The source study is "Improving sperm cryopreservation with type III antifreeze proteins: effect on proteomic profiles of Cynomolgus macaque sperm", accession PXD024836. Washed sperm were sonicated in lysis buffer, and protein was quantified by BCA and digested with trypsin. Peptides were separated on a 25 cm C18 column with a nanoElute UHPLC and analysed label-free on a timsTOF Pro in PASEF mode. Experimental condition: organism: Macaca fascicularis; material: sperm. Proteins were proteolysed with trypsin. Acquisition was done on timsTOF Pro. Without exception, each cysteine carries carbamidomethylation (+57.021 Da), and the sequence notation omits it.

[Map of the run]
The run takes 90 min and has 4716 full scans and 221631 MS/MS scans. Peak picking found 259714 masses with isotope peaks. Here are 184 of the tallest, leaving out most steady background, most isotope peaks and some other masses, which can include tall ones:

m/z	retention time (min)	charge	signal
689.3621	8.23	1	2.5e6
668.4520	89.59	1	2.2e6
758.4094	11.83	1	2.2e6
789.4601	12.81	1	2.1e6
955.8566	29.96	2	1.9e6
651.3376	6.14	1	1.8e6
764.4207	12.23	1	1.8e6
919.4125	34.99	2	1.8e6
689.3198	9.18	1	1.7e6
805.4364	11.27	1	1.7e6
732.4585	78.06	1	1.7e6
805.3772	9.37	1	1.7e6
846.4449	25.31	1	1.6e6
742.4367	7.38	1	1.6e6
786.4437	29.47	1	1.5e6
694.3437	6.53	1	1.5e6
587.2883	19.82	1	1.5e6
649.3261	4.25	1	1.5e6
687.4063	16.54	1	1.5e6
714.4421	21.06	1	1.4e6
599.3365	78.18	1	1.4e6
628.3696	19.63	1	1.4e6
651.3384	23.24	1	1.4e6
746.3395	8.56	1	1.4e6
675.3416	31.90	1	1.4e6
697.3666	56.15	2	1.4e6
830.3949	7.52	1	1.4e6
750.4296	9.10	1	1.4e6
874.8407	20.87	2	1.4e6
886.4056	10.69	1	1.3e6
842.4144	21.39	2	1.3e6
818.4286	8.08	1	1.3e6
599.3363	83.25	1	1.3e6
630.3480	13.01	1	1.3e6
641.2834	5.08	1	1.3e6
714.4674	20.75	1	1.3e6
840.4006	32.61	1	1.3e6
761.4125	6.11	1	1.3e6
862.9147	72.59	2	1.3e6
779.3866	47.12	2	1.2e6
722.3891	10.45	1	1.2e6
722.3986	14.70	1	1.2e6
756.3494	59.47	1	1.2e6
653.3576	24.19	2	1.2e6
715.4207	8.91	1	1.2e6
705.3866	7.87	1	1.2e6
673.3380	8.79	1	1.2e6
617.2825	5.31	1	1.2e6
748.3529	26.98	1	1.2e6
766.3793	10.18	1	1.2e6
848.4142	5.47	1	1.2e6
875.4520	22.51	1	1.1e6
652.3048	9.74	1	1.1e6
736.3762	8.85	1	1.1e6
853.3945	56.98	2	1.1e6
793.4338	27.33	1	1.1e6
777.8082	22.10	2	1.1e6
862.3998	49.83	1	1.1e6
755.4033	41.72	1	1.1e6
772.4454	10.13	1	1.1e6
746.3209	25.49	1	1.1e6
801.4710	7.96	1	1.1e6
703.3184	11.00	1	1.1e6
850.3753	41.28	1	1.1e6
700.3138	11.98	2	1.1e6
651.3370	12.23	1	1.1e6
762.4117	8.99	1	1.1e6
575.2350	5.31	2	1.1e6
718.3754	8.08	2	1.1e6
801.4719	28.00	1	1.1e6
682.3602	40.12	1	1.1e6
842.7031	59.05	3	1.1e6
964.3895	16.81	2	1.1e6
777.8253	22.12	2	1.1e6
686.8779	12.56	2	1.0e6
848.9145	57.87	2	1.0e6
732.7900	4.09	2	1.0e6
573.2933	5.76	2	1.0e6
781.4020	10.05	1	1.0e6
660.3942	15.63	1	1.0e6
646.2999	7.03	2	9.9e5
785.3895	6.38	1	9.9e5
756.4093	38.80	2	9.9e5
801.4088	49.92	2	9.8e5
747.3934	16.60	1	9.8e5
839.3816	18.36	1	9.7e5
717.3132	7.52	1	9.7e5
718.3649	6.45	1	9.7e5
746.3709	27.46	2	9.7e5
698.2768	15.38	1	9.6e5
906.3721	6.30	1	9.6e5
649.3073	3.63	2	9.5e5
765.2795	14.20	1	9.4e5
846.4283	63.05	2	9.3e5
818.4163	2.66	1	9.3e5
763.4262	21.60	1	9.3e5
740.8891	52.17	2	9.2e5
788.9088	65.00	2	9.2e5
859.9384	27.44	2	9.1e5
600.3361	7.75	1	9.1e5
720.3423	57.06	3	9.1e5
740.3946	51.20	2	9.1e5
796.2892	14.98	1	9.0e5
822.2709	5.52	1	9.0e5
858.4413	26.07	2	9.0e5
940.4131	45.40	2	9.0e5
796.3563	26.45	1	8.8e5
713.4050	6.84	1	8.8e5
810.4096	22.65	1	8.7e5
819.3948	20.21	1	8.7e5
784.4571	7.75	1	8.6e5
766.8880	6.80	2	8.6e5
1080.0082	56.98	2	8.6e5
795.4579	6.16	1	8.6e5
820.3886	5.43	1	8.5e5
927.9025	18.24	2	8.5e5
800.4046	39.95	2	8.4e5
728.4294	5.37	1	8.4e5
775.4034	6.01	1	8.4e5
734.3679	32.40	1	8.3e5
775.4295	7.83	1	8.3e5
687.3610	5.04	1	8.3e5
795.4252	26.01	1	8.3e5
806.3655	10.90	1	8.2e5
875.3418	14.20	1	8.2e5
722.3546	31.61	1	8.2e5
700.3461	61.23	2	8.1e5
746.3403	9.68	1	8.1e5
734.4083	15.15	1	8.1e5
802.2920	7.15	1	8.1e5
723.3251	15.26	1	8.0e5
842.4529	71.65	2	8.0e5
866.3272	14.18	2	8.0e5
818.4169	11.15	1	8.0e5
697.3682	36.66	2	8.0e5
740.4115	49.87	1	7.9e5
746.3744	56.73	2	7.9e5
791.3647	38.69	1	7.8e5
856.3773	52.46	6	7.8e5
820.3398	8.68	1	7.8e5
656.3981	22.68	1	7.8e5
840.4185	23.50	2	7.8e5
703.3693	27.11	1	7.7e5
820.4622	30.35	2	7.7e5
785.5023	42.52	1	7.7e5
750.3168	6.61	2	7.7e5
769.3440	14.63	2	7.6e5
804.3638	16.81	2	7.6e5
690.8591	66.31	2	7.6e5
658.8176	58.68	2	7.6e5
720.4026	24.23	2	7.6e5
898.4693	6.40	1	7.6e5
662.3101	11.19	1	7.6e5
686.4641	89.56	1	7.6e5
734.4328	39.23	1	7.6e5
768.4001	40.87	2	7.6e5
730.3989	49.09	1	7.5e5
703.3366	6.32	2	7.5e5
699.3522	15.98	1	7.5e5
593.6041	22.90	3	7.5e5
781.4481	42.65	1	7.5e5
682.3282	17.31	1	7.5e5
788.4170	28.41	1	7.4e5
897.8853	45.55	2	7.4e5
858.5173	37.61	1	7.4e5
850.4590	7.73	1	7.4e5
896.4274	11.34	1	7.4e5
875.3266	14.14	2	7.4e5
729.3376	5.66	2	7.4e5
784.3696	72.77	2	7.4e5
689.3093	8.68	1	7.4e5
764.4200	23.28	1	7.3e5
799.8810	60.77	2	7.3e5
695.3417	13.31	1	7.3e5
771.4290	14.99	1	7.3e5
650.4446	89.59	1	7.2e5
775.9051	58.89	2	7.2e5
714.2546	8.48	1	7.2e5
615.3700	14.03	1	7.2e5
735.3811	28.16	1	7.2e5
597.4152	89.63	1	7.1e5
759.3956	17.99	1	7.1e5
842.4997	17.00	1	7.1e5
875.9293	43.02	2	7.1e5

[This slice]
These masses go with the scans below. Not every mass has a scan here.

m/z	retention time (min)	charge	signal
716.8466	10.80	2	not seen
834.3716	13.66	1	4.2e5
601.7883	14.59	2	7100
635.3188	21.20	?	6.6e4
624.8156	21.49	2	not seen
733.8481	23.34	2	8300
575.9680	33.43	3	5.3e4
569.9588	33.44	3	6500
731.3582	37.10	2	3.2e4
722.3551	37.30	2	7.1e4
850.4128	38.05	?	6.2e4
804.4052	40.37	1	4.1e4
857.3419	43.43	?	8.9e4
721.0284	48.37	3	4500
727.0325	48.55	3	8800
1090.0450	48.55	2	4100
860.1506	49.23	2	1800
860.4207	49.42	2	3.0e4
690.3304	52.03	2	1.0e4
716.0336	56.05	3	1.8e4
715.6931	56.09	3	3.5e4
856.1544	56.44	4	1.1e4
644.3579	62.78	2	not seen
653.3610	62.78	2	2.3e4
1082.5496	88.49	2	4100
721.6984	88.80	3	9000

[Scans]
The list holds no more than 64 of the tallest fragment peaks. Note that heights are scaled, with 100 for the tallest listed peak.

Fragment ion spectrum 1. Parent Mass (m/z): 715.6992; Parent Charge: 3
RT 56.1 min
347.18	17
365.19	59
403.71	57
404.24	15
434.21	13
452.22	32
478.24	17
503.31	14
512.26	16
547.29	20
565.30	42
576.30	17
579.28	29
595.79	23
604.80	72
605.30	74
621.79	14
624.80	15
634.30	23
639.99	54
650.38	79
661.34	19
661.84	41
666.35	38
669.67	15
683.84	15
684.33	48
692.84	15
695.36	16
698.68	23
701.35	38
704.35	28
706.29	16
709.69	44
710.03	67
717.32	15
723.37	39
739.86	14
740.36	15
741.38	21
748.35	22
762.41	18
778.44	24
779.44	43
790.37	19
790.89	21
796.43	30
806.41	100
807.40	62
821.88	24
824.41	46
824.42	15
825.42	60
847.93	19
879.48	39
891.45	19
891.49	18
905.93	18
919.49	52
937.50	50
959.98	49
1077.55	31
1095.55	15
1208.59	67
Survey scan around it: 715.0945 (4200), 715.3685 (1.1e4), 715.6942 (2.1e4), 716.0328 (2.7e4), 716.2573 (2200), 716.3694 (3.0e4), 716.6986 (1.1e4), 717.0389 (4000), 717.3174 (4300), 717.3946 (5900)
Identified fragments:
- 404.24: y4
- 503.31: y5
- 650.38: y6
- 778.44: y7
- 879.48: y8
- 1077.55: y10
- 1208.59: y11
- 604.80: y11^2
- 661.34: y12^2
- 740.36: y14^2
- 790.89: y15^2
- 639.99: y18^3
- 365.19: b3
- 452.22: b4
- 565.30: b5
- 666.35: b6
- 723.37: b7
- 824.42: b8
- 937.50: b9
- 576.30: b11^2
- 684.33: b13^2
- 748.35: b14^2
- 821.88: b15^2
- 595.79: y11-H2O^2
- 347.18: b3-H2O
- 434.21: b4-H2O
- 547.29: b5-H2O
- 806.41: b8-H2O
- 807.40: b8-NH3
- 403.71: b8-H2O^2
- 919.49: b9-H2O
- 624.80: b12-H2O^2
- 905.93: b17-H2O^2
- 796.43: a8
- 709.69: precursor-H2O^3
- 710.03: precursor-NH3^3
- 605.30: y11^2 M+1
Proposed peptide: NLHSITGTLMT[Dehydrated]DTQFVSAVK (55%); NLHSITGTLMTD[Dehydrated]TQFVSAVK (30%)
Too few site-determining ions to place the modification firmly.

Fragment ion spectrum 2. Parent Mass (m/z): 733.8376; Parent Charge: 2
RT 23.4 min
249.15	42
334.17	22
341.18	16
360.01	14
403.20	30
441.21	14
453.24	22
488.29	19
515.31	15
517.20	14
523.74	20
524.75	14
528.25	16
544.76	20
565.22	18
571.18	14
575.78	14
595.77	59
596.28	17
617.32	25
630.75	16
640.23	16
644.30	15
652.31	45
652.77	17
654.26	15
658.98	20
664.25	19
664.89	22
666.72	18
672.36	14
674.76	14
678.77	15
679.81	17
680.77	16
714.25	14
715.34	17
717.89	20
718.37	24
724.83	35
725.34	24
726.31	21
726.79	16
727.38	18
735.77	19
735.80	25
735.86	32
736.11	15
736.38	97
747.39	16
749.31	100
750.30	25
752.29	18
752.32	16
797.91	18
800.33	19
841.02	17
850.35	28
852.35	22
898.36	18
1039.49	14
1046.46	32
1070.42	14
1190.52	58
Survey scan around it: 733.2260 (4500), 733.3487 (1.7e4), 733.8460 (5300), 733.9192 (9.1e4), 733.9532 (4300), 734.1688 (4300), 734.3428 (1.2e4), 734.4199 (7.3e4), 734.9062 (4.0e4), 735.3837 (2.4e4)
Identified fragments:
- 749.31: y6
- 850.35: y7
- 523.74: y9^2
- 1190.52: y11
- 595.77: y11^2
- 652.31: y12^2
- 334.17: b3
- 617.32: b6
- 718.37: b7
- 403.20: b4-H2O
- 724.83: precursor-H2O^2
- 341.18: int GSLT[Dehydrated]
Proposed peptide: YLGSLT[Dehydrated]TPTCDEK (75%); YLGS[Dehydrated]LTTPTCDEK (10%)
Too few site-determining ions to place the modification firmly.

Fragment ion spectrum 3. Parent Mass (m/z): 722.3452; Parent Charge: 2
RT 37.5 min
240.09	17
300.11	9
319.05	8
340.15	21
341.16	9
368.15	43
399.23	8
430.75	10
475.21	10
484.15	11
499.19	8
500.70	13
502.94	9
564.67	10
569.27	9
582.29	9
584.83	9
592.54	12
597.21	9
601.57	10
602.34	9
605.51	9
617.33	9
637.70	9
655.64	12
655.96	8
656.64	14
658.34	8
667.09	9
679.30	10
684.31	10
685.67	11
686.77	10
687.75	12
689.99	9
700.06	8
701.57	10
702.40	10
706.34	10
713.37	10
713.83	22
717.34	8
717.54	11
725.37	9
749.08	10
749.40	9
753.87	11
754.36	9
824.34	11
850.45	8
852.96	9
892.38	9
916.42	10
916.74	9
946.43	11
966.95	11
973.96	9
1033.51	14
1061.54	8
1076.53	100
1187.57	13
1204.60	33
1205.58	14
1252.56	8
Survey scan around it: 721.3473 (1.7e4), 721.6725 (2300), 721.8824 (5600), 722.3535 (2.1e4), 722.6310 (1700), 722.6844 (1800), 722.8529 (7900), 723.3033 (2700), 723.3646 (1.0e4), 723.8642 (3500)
Identified fragments:
- 602.34: y4
- 749.40: y5
- 850.45: y6
- 1204.60: y9
- 240.09: b2
- 368.15: b3
- 399.23: y3-NH3
- 1187.57: y9-NH3
- 1252.56: b10-NH3
- 713.83: precursor-NH3^2
- 475.21: int PETF
Proposed peptide: QE[Dehydrated]QPETFWIQR (90%)

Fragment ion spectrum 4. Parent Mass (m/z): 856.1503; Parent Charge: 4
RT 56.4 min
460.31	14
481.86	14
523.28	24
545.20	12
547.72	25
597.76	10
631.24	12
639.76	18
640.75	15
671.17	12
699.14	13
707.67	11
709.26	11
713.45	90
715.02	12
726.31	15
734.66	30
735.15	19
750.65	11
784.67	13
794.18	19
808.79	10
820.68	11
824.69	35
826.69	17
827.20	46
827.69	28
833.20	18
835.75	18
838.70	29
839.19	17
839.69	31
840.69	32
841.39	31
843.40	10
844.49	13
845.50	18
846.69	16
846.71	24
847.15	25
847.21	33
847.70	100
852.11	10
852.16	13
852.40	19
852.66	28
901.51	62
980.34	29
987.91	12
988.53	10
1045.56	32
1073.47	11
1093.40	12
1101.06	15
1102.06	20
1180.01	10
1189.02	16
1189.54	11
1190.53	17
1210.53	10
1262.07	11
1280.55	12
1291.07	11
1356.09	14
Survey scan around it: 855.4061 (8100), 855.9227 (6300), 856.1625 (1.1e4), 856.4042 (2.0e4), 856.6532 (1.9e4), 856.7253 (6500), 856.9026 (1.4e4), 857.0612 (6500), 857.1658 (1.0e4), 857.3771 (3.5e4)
Identified fragments:
- 460.31: y4
- 713.45: y7
- 844.49: y8
- 901.51: y9
- 988.53: y10
- 1045.56: y11
- 523.28: y11^2
- 1101.06: y23^2
- 980.34: b8
- 1093.40: b9
- 639.76: b11^2
- 1189.02: b22^2
- 631.24: b11-NH3^2
- 987.91: b17-NH3^2
- 1180.01: b22-H2O^2
- 1280.55: b25-H2O^2
Proposed peptide: KEAESCDCLQGFQLTHSLGGGTGSGMGT[Dehydrated]LLISK (20%); KEAESCDCLQGFQLTHSLGGGTGSGMGT[Dehydrated]LLLSK (20%)
These differ only by I and L, which have the same mass.

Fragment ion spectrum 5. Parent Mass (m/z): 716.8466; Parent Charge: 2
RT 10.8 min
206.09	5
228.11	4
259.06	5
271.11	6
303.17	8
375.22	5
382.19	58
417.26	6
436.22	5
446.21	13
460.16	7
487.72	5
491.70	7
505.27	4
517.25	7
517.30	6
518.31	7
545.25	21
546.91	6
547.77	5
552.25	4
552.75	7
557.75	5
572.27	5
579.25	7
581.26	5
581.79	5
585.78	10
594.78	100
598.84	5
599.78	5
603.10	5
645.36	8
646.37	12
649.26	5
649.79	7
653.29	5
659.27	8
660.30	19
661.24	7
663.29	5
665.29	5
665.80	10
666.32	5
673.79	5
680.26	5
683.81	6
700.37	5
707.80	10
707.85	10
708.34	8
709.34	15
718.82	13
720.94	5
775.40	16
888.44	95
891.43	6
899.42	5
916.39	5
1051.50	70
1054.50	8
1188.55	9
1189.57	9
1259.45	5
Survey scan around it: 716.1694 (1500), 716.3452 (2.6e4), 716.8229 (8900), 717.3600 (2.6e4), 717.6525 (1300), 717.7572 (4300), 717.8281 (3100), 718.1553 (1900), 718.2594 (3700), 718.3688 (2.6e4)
Identified fragments:
- 303.17: y2
- 517.30: y4
- 645.36: y5
- 888.44: y7
- 1051.50: y8
- 1188.55: y9
- 594.78: y9^2
- 660.30: y10^2
- 382.19: b3
- 545.25: b4
- 916.39: b7
- 517.25: y8-H2O^2
- 585.78: y9-H2O^2
- 708.34: precursor-NH3^2
Proposed peptide: LMHYNEQTLQR (99%)

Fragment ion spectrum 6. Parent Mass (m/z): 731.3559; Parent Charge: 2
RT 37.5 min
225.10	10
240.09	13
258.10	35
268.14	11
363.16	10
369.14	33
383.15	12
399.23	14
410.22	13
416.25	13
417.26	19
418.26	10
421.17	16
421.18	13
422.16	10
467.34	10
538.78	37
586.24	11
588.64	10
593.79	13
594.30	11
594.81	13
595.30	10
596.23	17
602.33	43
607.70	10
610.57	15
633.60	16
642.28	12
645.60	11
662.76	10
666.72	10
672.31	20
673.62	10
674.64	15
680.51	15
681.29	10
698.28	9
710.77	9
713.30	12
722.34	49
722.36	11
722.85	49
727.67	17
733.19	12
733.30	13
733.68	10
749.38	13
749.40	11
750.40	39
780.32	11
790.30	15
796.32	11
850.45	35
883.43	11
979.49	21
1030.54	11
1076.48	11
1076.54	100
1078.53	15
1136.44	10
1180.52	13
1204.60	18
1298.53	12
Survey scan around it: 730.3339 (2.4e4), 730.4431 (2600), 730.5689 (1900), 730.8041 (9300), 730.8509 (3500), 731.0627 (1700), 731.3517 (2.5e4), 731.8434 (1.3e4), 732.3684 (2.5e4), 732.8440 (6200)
Relative to scan 3, the neutral mass is about 18.02 Da heavier. The peaks in common include that scan's y4, y5, y6 and y9.
Identified fragments:
- 416.25: y3
- 602.33: y4
- 749.40: y5
- 850.45: y6
- 979.49: y7
- 1076.54: y8
- 1204.60: y9
- 713.30: b6
- 399.23: y3-NH3
- 369.14: b3-NH3
- 722.34: precursor-H2O^2
- 722.85: precursor-H2O^2 M+1
Proposed peptide: QEQPETFWIQR (99%)

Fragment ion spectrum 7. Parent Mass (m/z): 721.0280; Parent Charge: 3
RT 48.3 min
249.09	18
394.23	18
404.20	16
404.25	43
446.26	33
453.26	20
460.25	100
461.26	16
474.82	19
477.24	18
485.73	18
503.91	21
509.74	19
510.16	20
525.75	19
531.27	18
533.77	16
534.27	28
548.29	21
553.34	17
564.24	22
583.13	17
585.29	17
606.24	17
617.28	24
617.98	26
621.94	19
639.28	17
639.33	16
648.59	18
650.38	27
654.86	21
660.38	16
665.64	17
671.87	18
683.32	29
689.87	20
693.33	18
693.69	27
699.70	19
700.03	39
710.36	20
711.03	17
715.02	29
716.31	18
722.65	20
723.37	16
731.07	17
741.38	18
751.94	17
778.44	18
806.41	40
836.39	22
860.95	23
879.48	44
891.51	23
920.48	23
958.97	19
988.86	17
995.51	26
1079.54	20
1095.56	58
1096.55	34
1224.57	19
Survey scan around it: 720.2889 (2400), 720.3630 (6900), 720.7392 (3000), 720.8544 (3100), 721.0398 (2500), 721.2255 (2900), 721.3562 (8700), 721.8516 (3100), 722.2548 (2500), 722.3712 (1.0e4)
Identified fragments:
- 404.25: y4
- 650.38: y6
- 778.44: y7
- 879.48: y8
- 1095.56: y10
- 548.29: y10^2
- 723.37: b7
- 806.41: b8
- 460.25: b9^2
- 533.77: b10^2
- 1224.57: y11-H2O
- 958.97: y18-NH3^2
- 683.32: b13-H2O^2
- 699.70: precursor-CH4SO^3
- 715.02: precursor-H2O^3
- 700.03: precursor-CH4SO^3 M+1
Proposed peptide: NLHSITGT[Dehydrated]LM[Oxidation]TDTQFVSAVK (30%); NLHSIT[Dehydrated]GTLM[Oxidation]TDTQFVSAVK (5%)
Too few site-determining ions to place the modification firmly.

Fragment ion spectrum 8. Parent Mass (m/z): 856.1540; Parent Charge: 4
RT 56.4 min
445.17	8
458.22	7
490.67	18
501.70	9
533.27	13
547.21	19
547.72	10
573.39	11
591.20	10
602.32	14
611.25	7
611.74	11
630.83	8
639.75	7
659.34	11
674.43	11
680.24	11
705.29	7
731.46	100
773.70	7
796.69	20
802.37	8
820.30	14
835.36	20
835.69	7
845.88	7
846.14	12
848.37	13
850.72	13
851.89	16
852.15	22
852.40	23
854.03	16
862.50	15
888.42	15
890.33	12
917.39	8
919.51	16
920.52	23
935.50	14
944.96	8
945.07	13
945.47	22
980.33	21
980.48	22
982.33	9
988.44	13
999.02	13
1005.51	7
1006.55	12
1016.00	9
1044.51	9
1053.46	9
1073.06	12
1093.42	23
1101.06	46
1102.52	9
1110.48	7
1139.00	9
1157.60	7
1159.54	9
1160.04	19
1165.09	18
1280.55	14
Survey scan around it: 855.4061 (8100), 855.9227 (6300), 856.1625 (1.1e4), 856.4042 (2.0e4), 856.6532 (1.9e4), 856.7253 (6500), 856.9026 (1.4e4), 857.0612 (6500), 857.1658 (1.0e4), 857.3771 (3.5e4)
Identified fragments:
- 573.39: y5
- 674.43: y6
- 731.46: y7
- 862.50: y8
- 919.51: y9
- 1006.55: y10
- 602.32: y13^2
- 630.83: y14^2
- 659.34: y15^2
- 999.02: y21^2
- 1101.06: y23^2
- 1165.09: y24^2
- 458.22: b4
- 705.29: b6
- 820.30: b7
- 980.33: b8
- 490.67: b8^2
- 1093.42: b9
- 547.21: b9^2
- 611.25: b10^2
- 639.75: b11^2
- 1280.55: b25^2
- 854.03: b25^3
- 851.89: precursor-NH3^4
- 852.15: precursor-NH3^4 M+1
- 852.40: precursor-NH3^4 M+2
Proposed peptide: KEAESCDCLQGFQLTHSLGGGT[Dehydrated]GSGMGTLLISK (40%); KEAESCDCLQGFQLTHSLGGGT[Dehydrated]GSGMGTLLLSK (40%)
These differ only by I and L, which have the same mass.

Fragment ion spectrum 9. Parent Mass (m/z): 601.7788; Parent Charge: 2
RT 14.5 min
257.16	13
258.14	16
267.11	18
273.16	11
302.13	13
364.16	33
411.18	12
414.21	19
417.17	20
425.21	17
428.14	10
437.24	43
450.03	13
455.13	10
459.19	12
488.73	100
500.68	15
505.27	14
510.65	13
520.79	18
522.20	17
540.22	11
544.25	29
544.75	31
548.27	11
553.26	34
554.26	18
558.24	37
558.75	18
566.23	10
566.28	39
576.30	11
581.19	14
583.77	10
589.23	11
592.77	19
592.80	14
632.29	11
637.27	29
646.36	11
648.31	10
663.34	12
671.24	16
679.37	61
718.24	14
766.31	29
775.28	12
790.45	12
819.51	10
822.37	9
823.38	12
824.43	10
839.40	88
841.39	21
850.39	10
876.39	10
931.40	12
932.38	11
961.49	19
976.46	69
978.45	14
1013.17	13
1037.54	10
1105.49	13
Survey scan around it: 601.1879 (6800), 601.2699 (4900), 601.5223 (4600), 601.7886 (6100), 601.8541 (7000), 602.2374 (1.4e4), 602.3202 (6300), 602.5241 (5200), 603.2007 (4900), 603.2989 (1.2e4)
Identified fragments:
- 437.24: y3
- 566.28: y4
- 679.37: y5
- 839.40: y6
- 976.46: y7
- 488.73: y7^2
- 1105.49: y8
- 553.26: y8^2
- 364.16: b3
- 637.27: b5
- 766.31: b6
- 257.16: y2-NH3
- 548.27: y4-H2O
- 822.37: y6-NH3
- 544.25: y8-H2O^2
- 544.75: y8-NH3^2
- 592.77: precursor-H2O^2
- 267.11: int EH
- 411.18: int HCI
- 540.22: int EHCI
Proposed peptide: PEHCIEYVR (99%)

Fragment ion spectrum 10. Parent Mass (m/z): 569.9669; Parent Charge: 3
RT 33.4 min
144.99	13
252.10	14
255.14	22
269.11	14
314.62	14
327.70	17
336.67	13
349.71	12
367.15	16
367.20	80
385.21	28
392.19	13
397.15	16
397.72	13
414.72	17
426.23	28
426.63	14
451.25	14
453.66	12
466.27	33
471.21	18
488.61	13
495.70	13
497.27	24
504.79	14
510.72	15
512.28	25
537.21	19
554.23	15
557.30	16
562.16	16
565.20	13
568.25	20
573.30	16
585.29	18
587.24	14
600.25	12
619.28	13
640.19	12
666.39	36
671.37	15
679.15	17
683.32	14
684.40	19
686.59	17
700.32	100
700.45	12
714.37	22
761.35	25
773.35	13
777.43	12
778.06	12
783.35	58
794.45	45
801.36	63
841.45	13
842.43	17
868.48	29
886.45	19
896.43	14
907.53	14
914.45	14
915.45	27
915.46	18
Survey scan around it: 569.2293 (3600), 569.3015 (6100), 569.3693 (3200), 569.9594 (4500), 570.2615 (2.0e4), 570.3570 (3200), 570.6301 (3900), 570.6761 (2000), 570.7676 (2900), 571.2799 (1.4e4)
Identified fragments:
- 367.20: y3
- 466.27: y4
- 666.39: y6
- 794.45: y7
- 397.72: y7^2
- 907.53: y8
- 504.79: y9^2
- 385.21: b3
- 585.29: b5
- 700.32: b6
- 801.36: b7
- 914.45: b8
- 777.43: y7-NH3
- 783.35: b7-H2O
- 392.19: b7-H2O^2
- 896.43: b8-H2O
- 886.45: a8
Proposed peptide: LRDAEDTLQSLVHT[Dehydrated]K (35%)

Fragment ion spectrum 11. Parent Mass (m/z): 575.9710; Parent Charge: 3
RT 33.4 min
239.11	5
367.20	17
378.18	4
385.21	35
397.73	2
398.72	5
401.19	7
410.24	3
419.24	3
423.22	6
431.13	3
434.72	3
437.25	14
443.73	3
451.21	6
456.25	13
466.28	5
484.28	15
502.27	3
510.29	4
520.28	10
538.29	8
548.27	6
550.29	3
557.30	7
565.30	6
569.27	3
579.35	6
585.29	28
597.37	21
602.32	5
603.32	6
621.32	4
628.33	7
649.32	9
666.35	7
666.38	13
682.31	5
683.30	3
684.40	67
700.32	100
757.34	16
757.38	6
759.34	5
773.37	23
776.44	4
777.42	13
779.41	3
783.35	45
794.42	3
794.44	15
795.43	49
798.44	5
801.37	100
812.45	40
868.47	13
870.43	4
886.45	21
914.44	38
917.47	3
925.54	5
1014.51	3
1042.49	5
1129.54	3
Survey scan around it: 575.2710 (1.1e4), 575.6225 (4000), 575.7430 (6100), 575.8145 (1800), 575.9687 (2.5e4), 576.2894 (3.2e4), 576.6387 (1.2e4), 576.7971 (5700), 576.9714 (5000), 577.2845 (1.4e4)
Identified fragments:
- 484.28: y4
- 597.37: y5
- 684.40: y6
- 812.45: y7
- 925.54: y8
- 385.21: b3
- 456.25: b4
- 585.29: b5
- 700.32: b6
- 801.37: b7
- 401.19: b7^2
- 914.44: b8
- 1042.49: b9
- 1129.54: b10
- 466.28: y4-H2O
- 579.35: y5-H2O
- 666.38: y6-H2O
- 794.44: y7-H2O
- 795.43: y7-NH3
- 397.73: y7-H2O^2
- 367.20: b3-H2O
- 682.31: b6-H2O
- 783.35: b7-H2O
- 557.30: a5
- 773.37: a7
- 886.45: a8
- 1014.51: a9
- 239.11: int HT
- 431.13: int DAED
- 437.25: int SLVH
Proposed peptide: LRDAEDTLQSLVHTK (99%)

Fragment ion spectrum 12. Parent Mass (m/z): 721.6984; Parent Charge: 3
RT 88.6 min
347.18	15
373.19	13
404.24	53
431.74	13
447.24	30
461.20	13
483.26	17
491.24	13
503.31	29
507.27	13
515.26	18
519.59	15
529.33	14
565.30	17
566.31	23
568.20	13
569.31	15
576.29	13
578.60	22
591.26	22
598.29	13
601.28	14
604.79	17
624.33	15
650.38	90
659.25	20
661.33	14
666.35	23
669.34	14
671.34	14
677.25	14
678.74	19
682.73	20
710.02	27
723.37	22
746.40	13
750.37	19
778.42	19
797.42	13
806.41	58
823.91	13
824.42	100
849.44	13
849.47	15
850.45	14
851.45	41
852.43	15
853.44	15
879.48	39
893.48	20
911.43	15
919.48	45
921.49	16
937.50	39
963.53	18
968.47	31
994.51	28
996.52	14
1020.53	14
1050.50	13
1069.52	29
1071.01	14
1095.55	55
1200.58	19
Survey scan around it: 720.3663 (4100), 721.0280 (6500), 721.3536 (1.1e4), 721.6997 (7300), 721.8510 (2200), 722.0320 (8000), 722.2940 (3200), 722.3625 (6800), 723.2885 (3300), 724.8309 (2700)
Identified fragments:
- 404.24: y4
- 503.31: y5
- 650.38: y6
- 778.42: y7
- 879.48: y8
- 994.51: y9
- 1095.55: y10
- 968.47: y18^2
- 565.30: b5
- 666.35: b6
- 723.37: b7
- 824.42: b8
- 937.50: b9
- 431.74: y8-NH3^2
- 604.79: y11-H2O^2
- 661.33: y12-H2O^2
- 347.18: b3-H2O
- 806.41: b8-H2O
- 919.48: b9-H2O
- 576.29: b11-H2O^2
- 461.20: int LMTD
Proposed peptide: NLHSITGTLMTDTQFVSAVK (99%)

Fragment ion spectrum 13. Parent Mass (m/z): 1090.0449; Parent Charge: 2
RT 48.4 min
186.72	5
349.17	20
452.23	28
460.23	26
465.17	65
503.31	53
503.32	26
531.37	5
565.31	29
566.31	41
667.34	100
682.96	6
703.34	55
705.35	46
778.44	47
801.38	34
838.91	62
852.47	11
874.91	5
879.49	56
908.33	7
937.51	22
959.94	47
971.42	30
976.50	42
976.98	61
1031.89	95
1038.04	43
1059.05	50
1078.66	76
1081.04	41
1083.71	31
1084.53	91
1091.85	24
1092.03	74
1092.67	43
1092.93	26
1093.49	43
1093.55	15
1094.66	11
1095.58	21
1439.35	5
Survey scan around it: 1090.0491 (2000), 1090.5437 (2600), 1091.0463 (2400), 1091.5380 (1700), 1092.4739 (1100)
Relative to scan 12, this peptide measures about 16.00 Da heavier. Recurring here: that scan's b5, b9, y5 and y8.
Identified fragments:
- 503.32: y5
- 778.44: y7
- 879.49: y8
- 1095.58: y10
- 976.50: y18^2
- 452.23: b4
- 565.31: b5
- 937.51: b9
- 1084.53: b10
- 838.91: b15^2
- 1081.04: precursor-H2O^2
- 465.17: int M[Oxidation]TDT
Proposed peptide: NLHSITGTLM[Oxidation]TDTQFVSAVK (90%)

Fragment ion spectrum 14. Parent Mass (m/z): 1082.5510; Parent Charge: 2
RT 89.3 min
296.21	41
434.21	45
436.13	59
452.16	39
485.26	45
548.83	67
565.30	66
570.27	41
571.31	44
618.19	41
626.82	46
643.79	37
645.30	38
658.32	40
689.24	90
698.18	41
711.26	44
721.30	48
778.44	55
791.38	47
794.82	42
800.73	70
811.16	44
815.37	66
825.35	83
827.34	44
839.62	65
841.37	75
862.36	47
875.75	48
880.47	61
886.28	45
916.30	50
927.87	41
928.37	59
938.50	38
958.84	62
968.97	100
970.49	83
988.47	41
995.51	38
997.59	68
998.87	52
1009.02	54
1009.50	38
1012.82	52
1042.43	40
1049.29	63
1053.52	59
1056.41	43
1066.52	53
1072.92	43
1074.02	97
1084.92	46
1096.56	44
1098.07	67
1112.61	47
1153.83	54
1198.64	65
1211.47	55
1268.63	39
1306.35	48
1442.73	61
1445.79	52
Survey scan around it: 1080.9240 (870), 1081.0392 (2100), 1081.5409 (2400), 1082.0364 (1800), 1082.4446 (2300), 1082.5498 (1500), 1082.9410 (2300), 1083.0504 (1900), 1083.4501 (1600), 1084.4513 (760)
Identified fragments: -
Proposed peptide: none found

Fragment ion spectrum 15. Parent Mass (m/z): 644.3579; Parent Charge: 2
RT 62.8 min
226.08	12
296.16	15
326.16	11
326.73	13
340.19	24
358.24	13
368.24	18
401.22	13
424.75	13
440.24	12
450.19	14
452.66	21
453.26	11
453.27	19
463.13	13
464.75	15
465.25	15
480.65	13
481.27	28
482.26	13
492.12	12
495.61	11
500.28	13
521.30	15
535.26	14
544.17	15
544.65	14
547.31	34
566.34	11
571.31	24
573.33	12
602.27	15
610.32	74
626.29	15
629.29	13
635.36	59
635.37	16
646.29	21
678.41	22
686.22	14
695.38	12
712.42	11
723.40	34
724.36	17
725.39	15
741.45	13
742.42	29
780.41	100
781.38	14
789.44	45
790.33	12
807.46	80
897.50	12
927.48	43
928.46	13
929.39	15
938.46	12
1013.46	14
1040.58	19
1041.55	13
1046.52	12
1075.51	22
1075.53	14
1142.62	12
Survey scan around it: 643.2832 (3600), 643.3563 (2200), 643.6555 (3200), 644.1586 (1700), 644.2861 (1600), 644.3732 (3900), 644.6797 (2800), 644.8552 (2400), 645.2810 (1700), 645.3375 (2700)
Identified fragments: -
Proposed peptide: unknown

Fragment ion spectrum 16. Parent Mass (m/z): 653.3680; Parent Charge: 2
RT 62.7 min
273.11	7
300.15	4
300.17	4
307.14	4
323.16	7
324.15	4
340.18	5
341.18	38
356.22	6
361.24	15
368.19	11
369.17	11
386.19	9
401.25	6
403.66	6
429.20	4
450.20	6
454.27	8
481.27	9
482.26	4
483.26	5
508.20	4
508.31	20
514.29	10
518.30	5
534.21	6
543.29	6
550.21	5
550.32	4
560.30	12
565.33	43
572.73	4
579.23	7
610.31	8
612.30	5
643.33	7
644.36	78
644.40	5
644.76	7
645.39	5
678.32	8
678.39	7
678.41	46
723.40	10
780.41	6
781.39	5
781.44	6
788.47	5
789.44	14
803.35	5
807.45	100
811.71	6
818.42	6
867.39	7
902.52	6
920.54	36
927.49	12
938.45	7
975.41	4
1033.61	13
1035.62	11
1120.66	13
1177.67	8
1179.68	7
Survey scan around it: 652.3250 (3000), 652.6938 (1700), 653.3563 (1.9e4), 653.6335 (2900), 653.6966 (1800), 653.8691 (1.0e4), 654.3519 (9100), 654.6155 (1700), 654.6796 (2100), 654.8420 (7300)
Identified fragments:
- 361.24: y3
- 508.31: y4
- 565.33: y5
- 678.41: y6
- 807.45: y7
- 920.54: y8
- 1033.61: y9
- 1120.66: y10
- 1177.67: y11
- 273.11: b3
- 386.19: b4
- 789.44: y7-H2O
- 902.52: y8-H2O
- 368.19: b4-H2O
- 369.17: b4-NH3
- 481.27: b5-H2O
- 482.26: b5-NH3
- 610.31: b6-H2O
- 723.40: b7-H2O
- 780.41: b8-H2O
- 781.39: b8-NH3
- 927.49: b9-H2O
- 644.36: precursor-H2O^2
- 300.15: int ELG
- 356.22: int LIE
Proposed peptide: QGSLIELGFLTK (99%)

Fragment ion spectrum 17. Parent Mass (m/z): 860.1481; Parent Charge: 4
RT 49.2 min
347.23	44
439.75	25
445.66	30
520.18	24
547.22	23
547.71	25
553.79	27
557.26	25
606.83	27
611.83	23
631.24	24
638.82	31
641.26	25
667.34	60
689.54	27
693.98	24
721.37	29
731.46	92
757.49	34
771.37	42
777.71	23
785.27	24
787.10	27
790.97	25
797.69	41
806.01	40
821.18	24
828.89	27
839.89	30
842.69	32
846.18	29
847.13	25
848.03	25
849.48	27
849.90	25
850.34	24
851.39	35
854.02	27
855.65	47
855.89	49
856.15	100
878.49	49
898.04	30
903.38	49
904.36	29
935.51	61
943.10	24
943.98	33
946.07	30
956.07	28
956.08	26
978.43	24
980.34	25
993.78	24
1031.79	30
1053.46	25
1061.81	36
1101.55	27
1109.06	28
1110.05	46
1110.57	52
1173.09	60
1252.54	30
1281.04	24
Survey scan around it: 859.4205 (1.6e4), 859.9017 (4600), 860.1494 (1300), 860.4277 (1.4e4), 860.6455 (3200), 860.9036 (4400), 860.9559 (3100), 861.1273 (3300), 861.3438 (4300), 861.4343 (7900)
Identified fragments:
- 347.23: y3
- 731.46: y7
- 878.49: y8
- 439.75: y8^2
- 935.51: y9
- 638.82: y14^2
- 667.34: y15^2
- 1109.06: y23^2
- 1173.09: y24^2
- 980.34: b8
- 547.22: b9^2
- 806.01: b23^3
- 854.02: b25^3
- 606.83: y14-CH4SO^2
- 631.24: b11-NH3^2
- 855.65: precursor-H2O^4
- 855.89: precursor-NH3^4
- 856.15: precursor-NH3^4 M+1
Proposed peptide: KEAESCDCLQGFQLTHSLGGGT[Dehydrated]GSGM[Oxidation]GTLLISK (15%); KEAESCDCLQGFQLTHSLGGGT[Dehydrated]GSGM[Oxidation]GTLLLSK (15%); KEAESCDCLQGFQLTHSLGGGTGS[Dehydrated]GM[Oxidation]GTLLISK (10%)

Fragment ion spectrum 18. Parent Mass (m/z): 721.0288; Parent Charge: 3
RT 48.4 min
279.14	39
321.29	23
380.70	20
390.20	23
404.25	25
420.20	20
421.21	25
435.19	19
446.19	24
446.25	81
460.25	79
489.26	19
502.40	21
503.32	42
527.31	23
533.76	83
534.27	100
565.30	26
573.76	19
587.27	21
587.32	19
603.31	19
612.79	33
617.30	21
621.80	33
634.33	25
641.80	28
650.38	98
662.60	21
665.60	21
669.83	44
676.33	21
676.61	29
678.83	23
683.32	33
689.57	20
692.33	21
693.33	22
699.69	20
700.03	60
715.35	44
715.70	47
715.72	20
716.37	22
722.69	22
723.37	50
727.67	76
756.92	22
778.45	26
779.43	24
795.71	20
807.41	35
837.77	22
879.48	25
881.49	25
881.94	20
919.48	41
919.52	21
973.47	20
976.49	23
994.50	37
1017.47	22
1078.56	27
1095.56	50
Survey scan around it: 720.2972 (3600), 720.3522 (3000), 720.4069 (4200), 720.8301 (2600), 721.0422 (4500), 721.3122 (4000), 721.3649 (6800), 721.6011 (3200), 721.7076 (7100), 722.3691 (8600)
Identified fragments:
- 404.25: y4
- 503.32: y5
- 650.38: y6
- 778.45: y7
- 879.48: y8
- 994.50: y9
- 1095.56: y10
- 621.80: y11^2
- 565.30: b5
- 723.37: b7
- 919.48: b9
- 460.25: b9^2
- 533.76: b10^2
- 641.80: b12^2
- 692.33: b13^2
- 976.49: y9-H2O
- 489.26: y9-NH3^2
- 612.79: y11-H2O^2
- 669.83: y12-NH3^2
- 435.19: b4-NH3
- 683.32: b13-H2O^2
- 699.69: precursor-CH4SO^3
- 715.35: precursor-NH3^3
- 534.27: b10^2 M+1
Proposed peptide: NLHSITGT[Dehydrated]LM[Oxidation]TDTQFVSAVK (35%)

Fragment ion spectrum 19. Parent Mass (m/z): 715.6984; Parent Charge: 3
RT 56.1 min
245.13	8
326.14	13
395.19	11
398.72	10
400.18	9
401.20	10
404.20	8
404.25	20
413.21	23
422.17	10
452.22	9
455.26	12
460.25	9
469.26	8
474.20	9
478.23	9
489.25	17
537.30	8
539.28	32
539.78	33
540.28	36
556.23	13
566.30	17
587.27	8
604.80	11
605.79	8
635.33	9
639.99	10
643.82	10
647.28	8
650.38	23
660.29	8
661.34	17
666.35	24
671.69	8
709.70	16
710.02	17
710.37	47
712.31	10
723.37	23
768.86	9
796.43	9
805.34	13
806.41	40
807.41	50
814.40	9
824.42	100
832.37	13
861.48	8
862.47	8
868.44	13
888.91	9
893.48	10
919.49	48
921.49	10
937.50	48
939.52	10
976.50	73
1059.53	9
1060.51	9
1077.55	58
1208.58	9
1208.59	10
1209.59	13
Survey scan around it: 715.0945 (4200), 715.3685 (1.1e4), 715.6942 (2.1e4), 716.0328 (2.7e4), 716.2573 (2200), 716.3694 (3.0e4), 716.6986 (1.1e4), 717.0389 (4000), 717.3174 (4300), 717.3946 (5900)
Compared with scan 12, the neutral mass is about 18.00 Da lighter. The peaks in common include that scan's b6, b7, b8, b9, y4 and y6. Moved by the same mass: that scan's y8 to 861.48, y9 to 976.50, y10 to 1077.55.
Identified fragments:
- 404.25: y4
- 650.38: y6
- 861.48: y8
- 976.50: y9
- 1077.55: y10
- 539.28: y10^2
- 1208.59: y11
- 604.80: y11^2
- 661.34: y12^2
- 639.99: y18^3
- 452.22: b4
- 666.35: b6
- 723.37: b7
- 824.42: b8
- 937.50: b9
- 469.26: b9^2
- 1059.53: y10-H2O
- 1060.51: y10-NH3
- 806.41: b8-H2O
- 807.41: b8-NH3
- 404.20: b8-NH3^2
- 919.49: b9-H2O
- 460.25: b9-H2O^2
- 796.43: a8
- 709.70: precursor-H2O^3
- 710.02: precursor-NH3^3
- 245.13: int LM
- 862.47: y8 M+1
Proposed peptide: NLHSITGTLMTDT[Dehydrated]QFVSAVK (70%); NLHSITGTLMTD[Dehydrated]TQFVSAVK (15%)
Too few site-determining ions to place the modification firmly.

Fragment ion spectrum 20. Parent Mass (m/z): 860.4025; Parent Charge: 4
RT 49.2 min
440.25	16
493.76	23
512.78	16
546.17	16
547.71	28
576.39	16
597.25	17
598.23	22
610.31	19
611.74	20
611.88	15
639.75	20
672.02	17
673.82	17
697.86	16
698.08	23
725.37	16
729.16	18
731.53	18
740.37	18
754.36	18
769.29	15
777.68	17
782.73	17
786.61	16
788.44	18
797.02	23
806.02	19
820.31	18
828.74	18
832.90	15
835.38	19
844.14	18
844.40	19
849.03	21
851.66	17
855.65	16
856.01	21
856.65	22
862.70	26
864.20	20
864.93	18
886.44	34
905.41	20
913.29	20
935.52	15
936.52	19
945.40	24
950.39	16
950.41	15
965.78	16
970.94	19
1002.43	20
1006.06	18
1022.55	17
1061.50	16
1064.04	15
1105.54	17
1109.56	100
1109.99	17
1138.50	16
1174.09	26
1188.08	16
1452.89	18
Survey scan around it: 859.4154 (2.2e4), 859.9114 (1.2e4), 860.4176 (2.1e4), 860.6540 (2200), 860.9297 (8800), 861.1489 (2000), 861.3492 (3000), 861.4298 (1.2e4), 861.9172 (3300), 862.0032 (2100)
Identified fragments: -
Proposed peptide: unassigned

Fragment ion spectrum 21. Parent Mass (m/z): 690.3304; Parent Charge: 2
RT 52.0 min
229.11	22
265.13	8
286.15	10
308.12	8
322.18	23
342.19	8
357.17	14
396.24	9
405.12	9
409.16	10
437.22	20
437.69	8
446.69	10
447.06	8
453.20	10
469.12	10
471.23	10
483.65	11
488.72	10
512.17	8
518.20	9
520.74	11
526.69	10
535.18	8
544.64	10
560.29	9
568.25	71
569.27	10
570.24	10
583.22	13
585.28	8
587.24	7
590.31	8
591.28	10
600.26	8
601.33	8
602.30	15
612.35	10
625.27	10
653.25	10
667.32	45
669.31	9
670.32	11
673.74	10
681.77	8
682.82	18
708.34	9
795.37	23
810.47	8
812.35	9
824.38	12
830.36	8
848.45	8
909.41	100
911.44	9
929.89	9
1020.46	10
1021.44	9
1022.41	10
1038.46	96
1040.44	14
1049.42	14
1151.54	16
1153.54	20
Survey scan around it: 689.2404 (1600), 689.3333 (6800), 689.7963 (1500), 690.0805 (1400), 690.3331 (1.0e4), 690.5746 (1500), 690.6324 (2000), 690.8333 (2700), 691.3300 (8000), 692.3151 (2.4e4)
Identified fragments:
- 322.18: y2
- 568.25: y4
- 667.32: y5
- 795.37: y6
- 909.41: y7
- 1038.46: y8
- 1151.54: y9
- 229.11: b2
- 585.28: b5
- 446.69: y7-NH3^2
- 1021.44: y8-NH3
- 357.17: int IEN
Proposed peptide: DIIENQVMDFR (99%)

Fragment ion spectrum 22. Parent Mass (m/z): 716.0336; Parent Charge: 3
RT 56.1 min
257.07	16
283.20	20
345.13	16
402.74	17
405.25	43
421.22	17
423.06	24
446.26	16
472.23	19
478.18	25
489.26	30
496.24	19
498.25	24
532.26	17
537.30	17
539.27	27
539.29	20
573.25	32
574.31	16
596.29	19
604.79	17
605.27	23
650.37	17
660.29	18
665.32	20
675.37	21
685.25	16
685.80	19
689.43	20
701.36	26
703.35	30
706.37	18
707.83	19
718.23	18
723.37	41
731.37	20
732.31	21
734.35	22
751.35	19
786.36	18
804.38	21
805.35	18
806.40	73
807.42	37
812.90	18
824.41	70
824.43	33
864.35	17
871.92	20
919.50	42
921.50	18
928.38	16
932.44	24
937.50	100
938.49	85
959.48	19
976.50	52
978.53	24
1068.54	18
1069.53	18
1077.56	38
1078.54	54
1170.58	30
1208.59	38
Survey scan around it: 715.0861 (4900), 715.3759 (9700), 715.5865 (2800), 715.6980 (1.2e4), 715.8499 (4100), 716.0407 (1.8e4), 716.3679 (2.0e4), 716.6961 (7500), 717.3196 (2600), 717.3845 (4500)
Identified fragments:
- 1078.54: y10
- 723.37: b7
- 824.43: b8
- 937.50: b9
- 1068.54: b10
- 871.92: b16^2
- 959.48: y9-H2O
- 596.29: y11-H2O^2
- 703.35: y13-H2O^2
- 806.40: b8-H2O
- 919.50: b9-H2O
Proposed peptide: NLHSITGTLMTDTQ[Ammonia-loss]FVSAVK (30%)

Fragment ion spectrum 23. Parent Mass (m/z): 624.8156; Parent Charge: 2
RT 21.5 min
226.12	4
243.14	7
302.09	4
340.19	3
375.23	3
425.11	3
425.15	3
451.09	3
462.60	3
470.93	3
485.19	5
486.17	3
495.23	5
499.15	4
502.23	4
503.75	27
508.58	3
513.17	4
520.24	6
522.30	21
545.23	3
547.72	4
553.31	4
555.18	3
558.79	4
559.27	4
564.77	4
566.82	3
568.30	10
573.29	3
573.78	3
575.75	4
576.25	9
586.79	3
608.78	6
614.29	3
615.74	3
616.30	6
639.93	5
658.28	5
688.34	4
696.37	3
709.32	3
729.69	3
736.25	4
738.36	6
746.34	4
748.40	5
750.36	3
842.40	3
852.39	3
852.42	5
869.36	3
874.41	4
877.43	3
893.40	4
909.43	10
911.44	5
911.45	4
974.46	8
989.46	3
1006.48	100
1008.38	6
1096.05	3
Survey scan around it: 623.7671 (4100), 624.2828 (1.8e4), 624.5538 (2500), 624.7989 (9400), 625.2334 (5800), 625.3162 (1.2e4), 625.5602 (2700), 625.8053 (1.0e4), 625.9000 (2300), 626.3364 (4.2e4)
Identified fragments:
- 375.23: y3
- 522.30: y4
- 738.36: y6
- 852.42: y7
- 909.43: y8
- 1006.48: y9
- 503.75: y9^2
- 243.14: b2
- 340.19: b3
- 874.41: b8
- 989.46: y9-NH3
- 495.23: y9-NH3^2
- 558.79: y10-H2O^2
- 559.27: y10-NH3^2
- 226.12: b2-NH3
- 709.32: b7-H2O
- 616.30: precursor-NH3^2
- 485.19: int PGNTD
Proposed peptide: NKPGNTDFSIR (99%)

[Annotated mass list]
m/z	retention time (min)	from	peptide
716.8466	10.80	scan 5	LMHYNEQTLQR
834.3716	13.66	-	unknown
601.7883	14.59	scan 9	PEHCIEYVR
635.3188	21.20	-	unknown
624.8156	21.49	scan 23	NKPGNTDFSIR
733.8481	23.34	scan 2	YLGSLT[Dehydrated]TPTCDEK (site uncertain)
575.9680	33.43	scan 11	LRDAEDTLQSLVHTK
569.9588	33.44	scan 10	LRDAEDTLQSLVHT[Dehydrated]K (only a guess)
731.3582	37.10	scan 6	QEQPETFWIQR
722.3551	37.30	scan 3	QE[Dehydrated]QPETFWIQR
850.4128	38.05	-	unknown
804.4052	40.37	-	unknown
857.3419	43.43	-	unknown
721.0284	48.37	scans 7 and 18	NLHSITGT[Dehydrated]LM[Oxidation]TDTQFVSAVK (only a guess)
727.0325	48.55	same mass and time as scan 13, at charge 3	NLHSITGTLM[Oxidation]TDTQFVSAVK
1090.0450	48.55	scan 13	NLHSITGTLM[Oxidation]TDTQFVSAVK
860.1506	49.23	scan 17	KEAESCDCLQGFQLTHSLGGGT[Dehydrated]GSGM[Oxidation]GTLLISK (only a guess)
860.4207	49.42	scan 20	unknown
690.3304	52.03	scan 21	DIIENQVMDFR
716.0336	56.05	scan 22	NLHSITGTLMTDTQ[Ammonia-loss]FVSAVK (only a guess)
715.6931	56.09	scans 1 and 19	NLHSITGTLMTDT[Dehydrated]QFVSAVK (site uncertain)
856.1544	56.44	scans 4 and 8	KEAESCDCLQGFQLTHSLGGGT[Dehydrated]GSGMGTLLISK (only a guess)
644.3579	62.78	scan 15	unknown
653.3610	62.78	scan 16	QGSLIELGFLTK
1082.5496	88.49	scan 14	unknown
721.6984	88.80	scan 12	NLHSITGTLMTDTQFVSAVK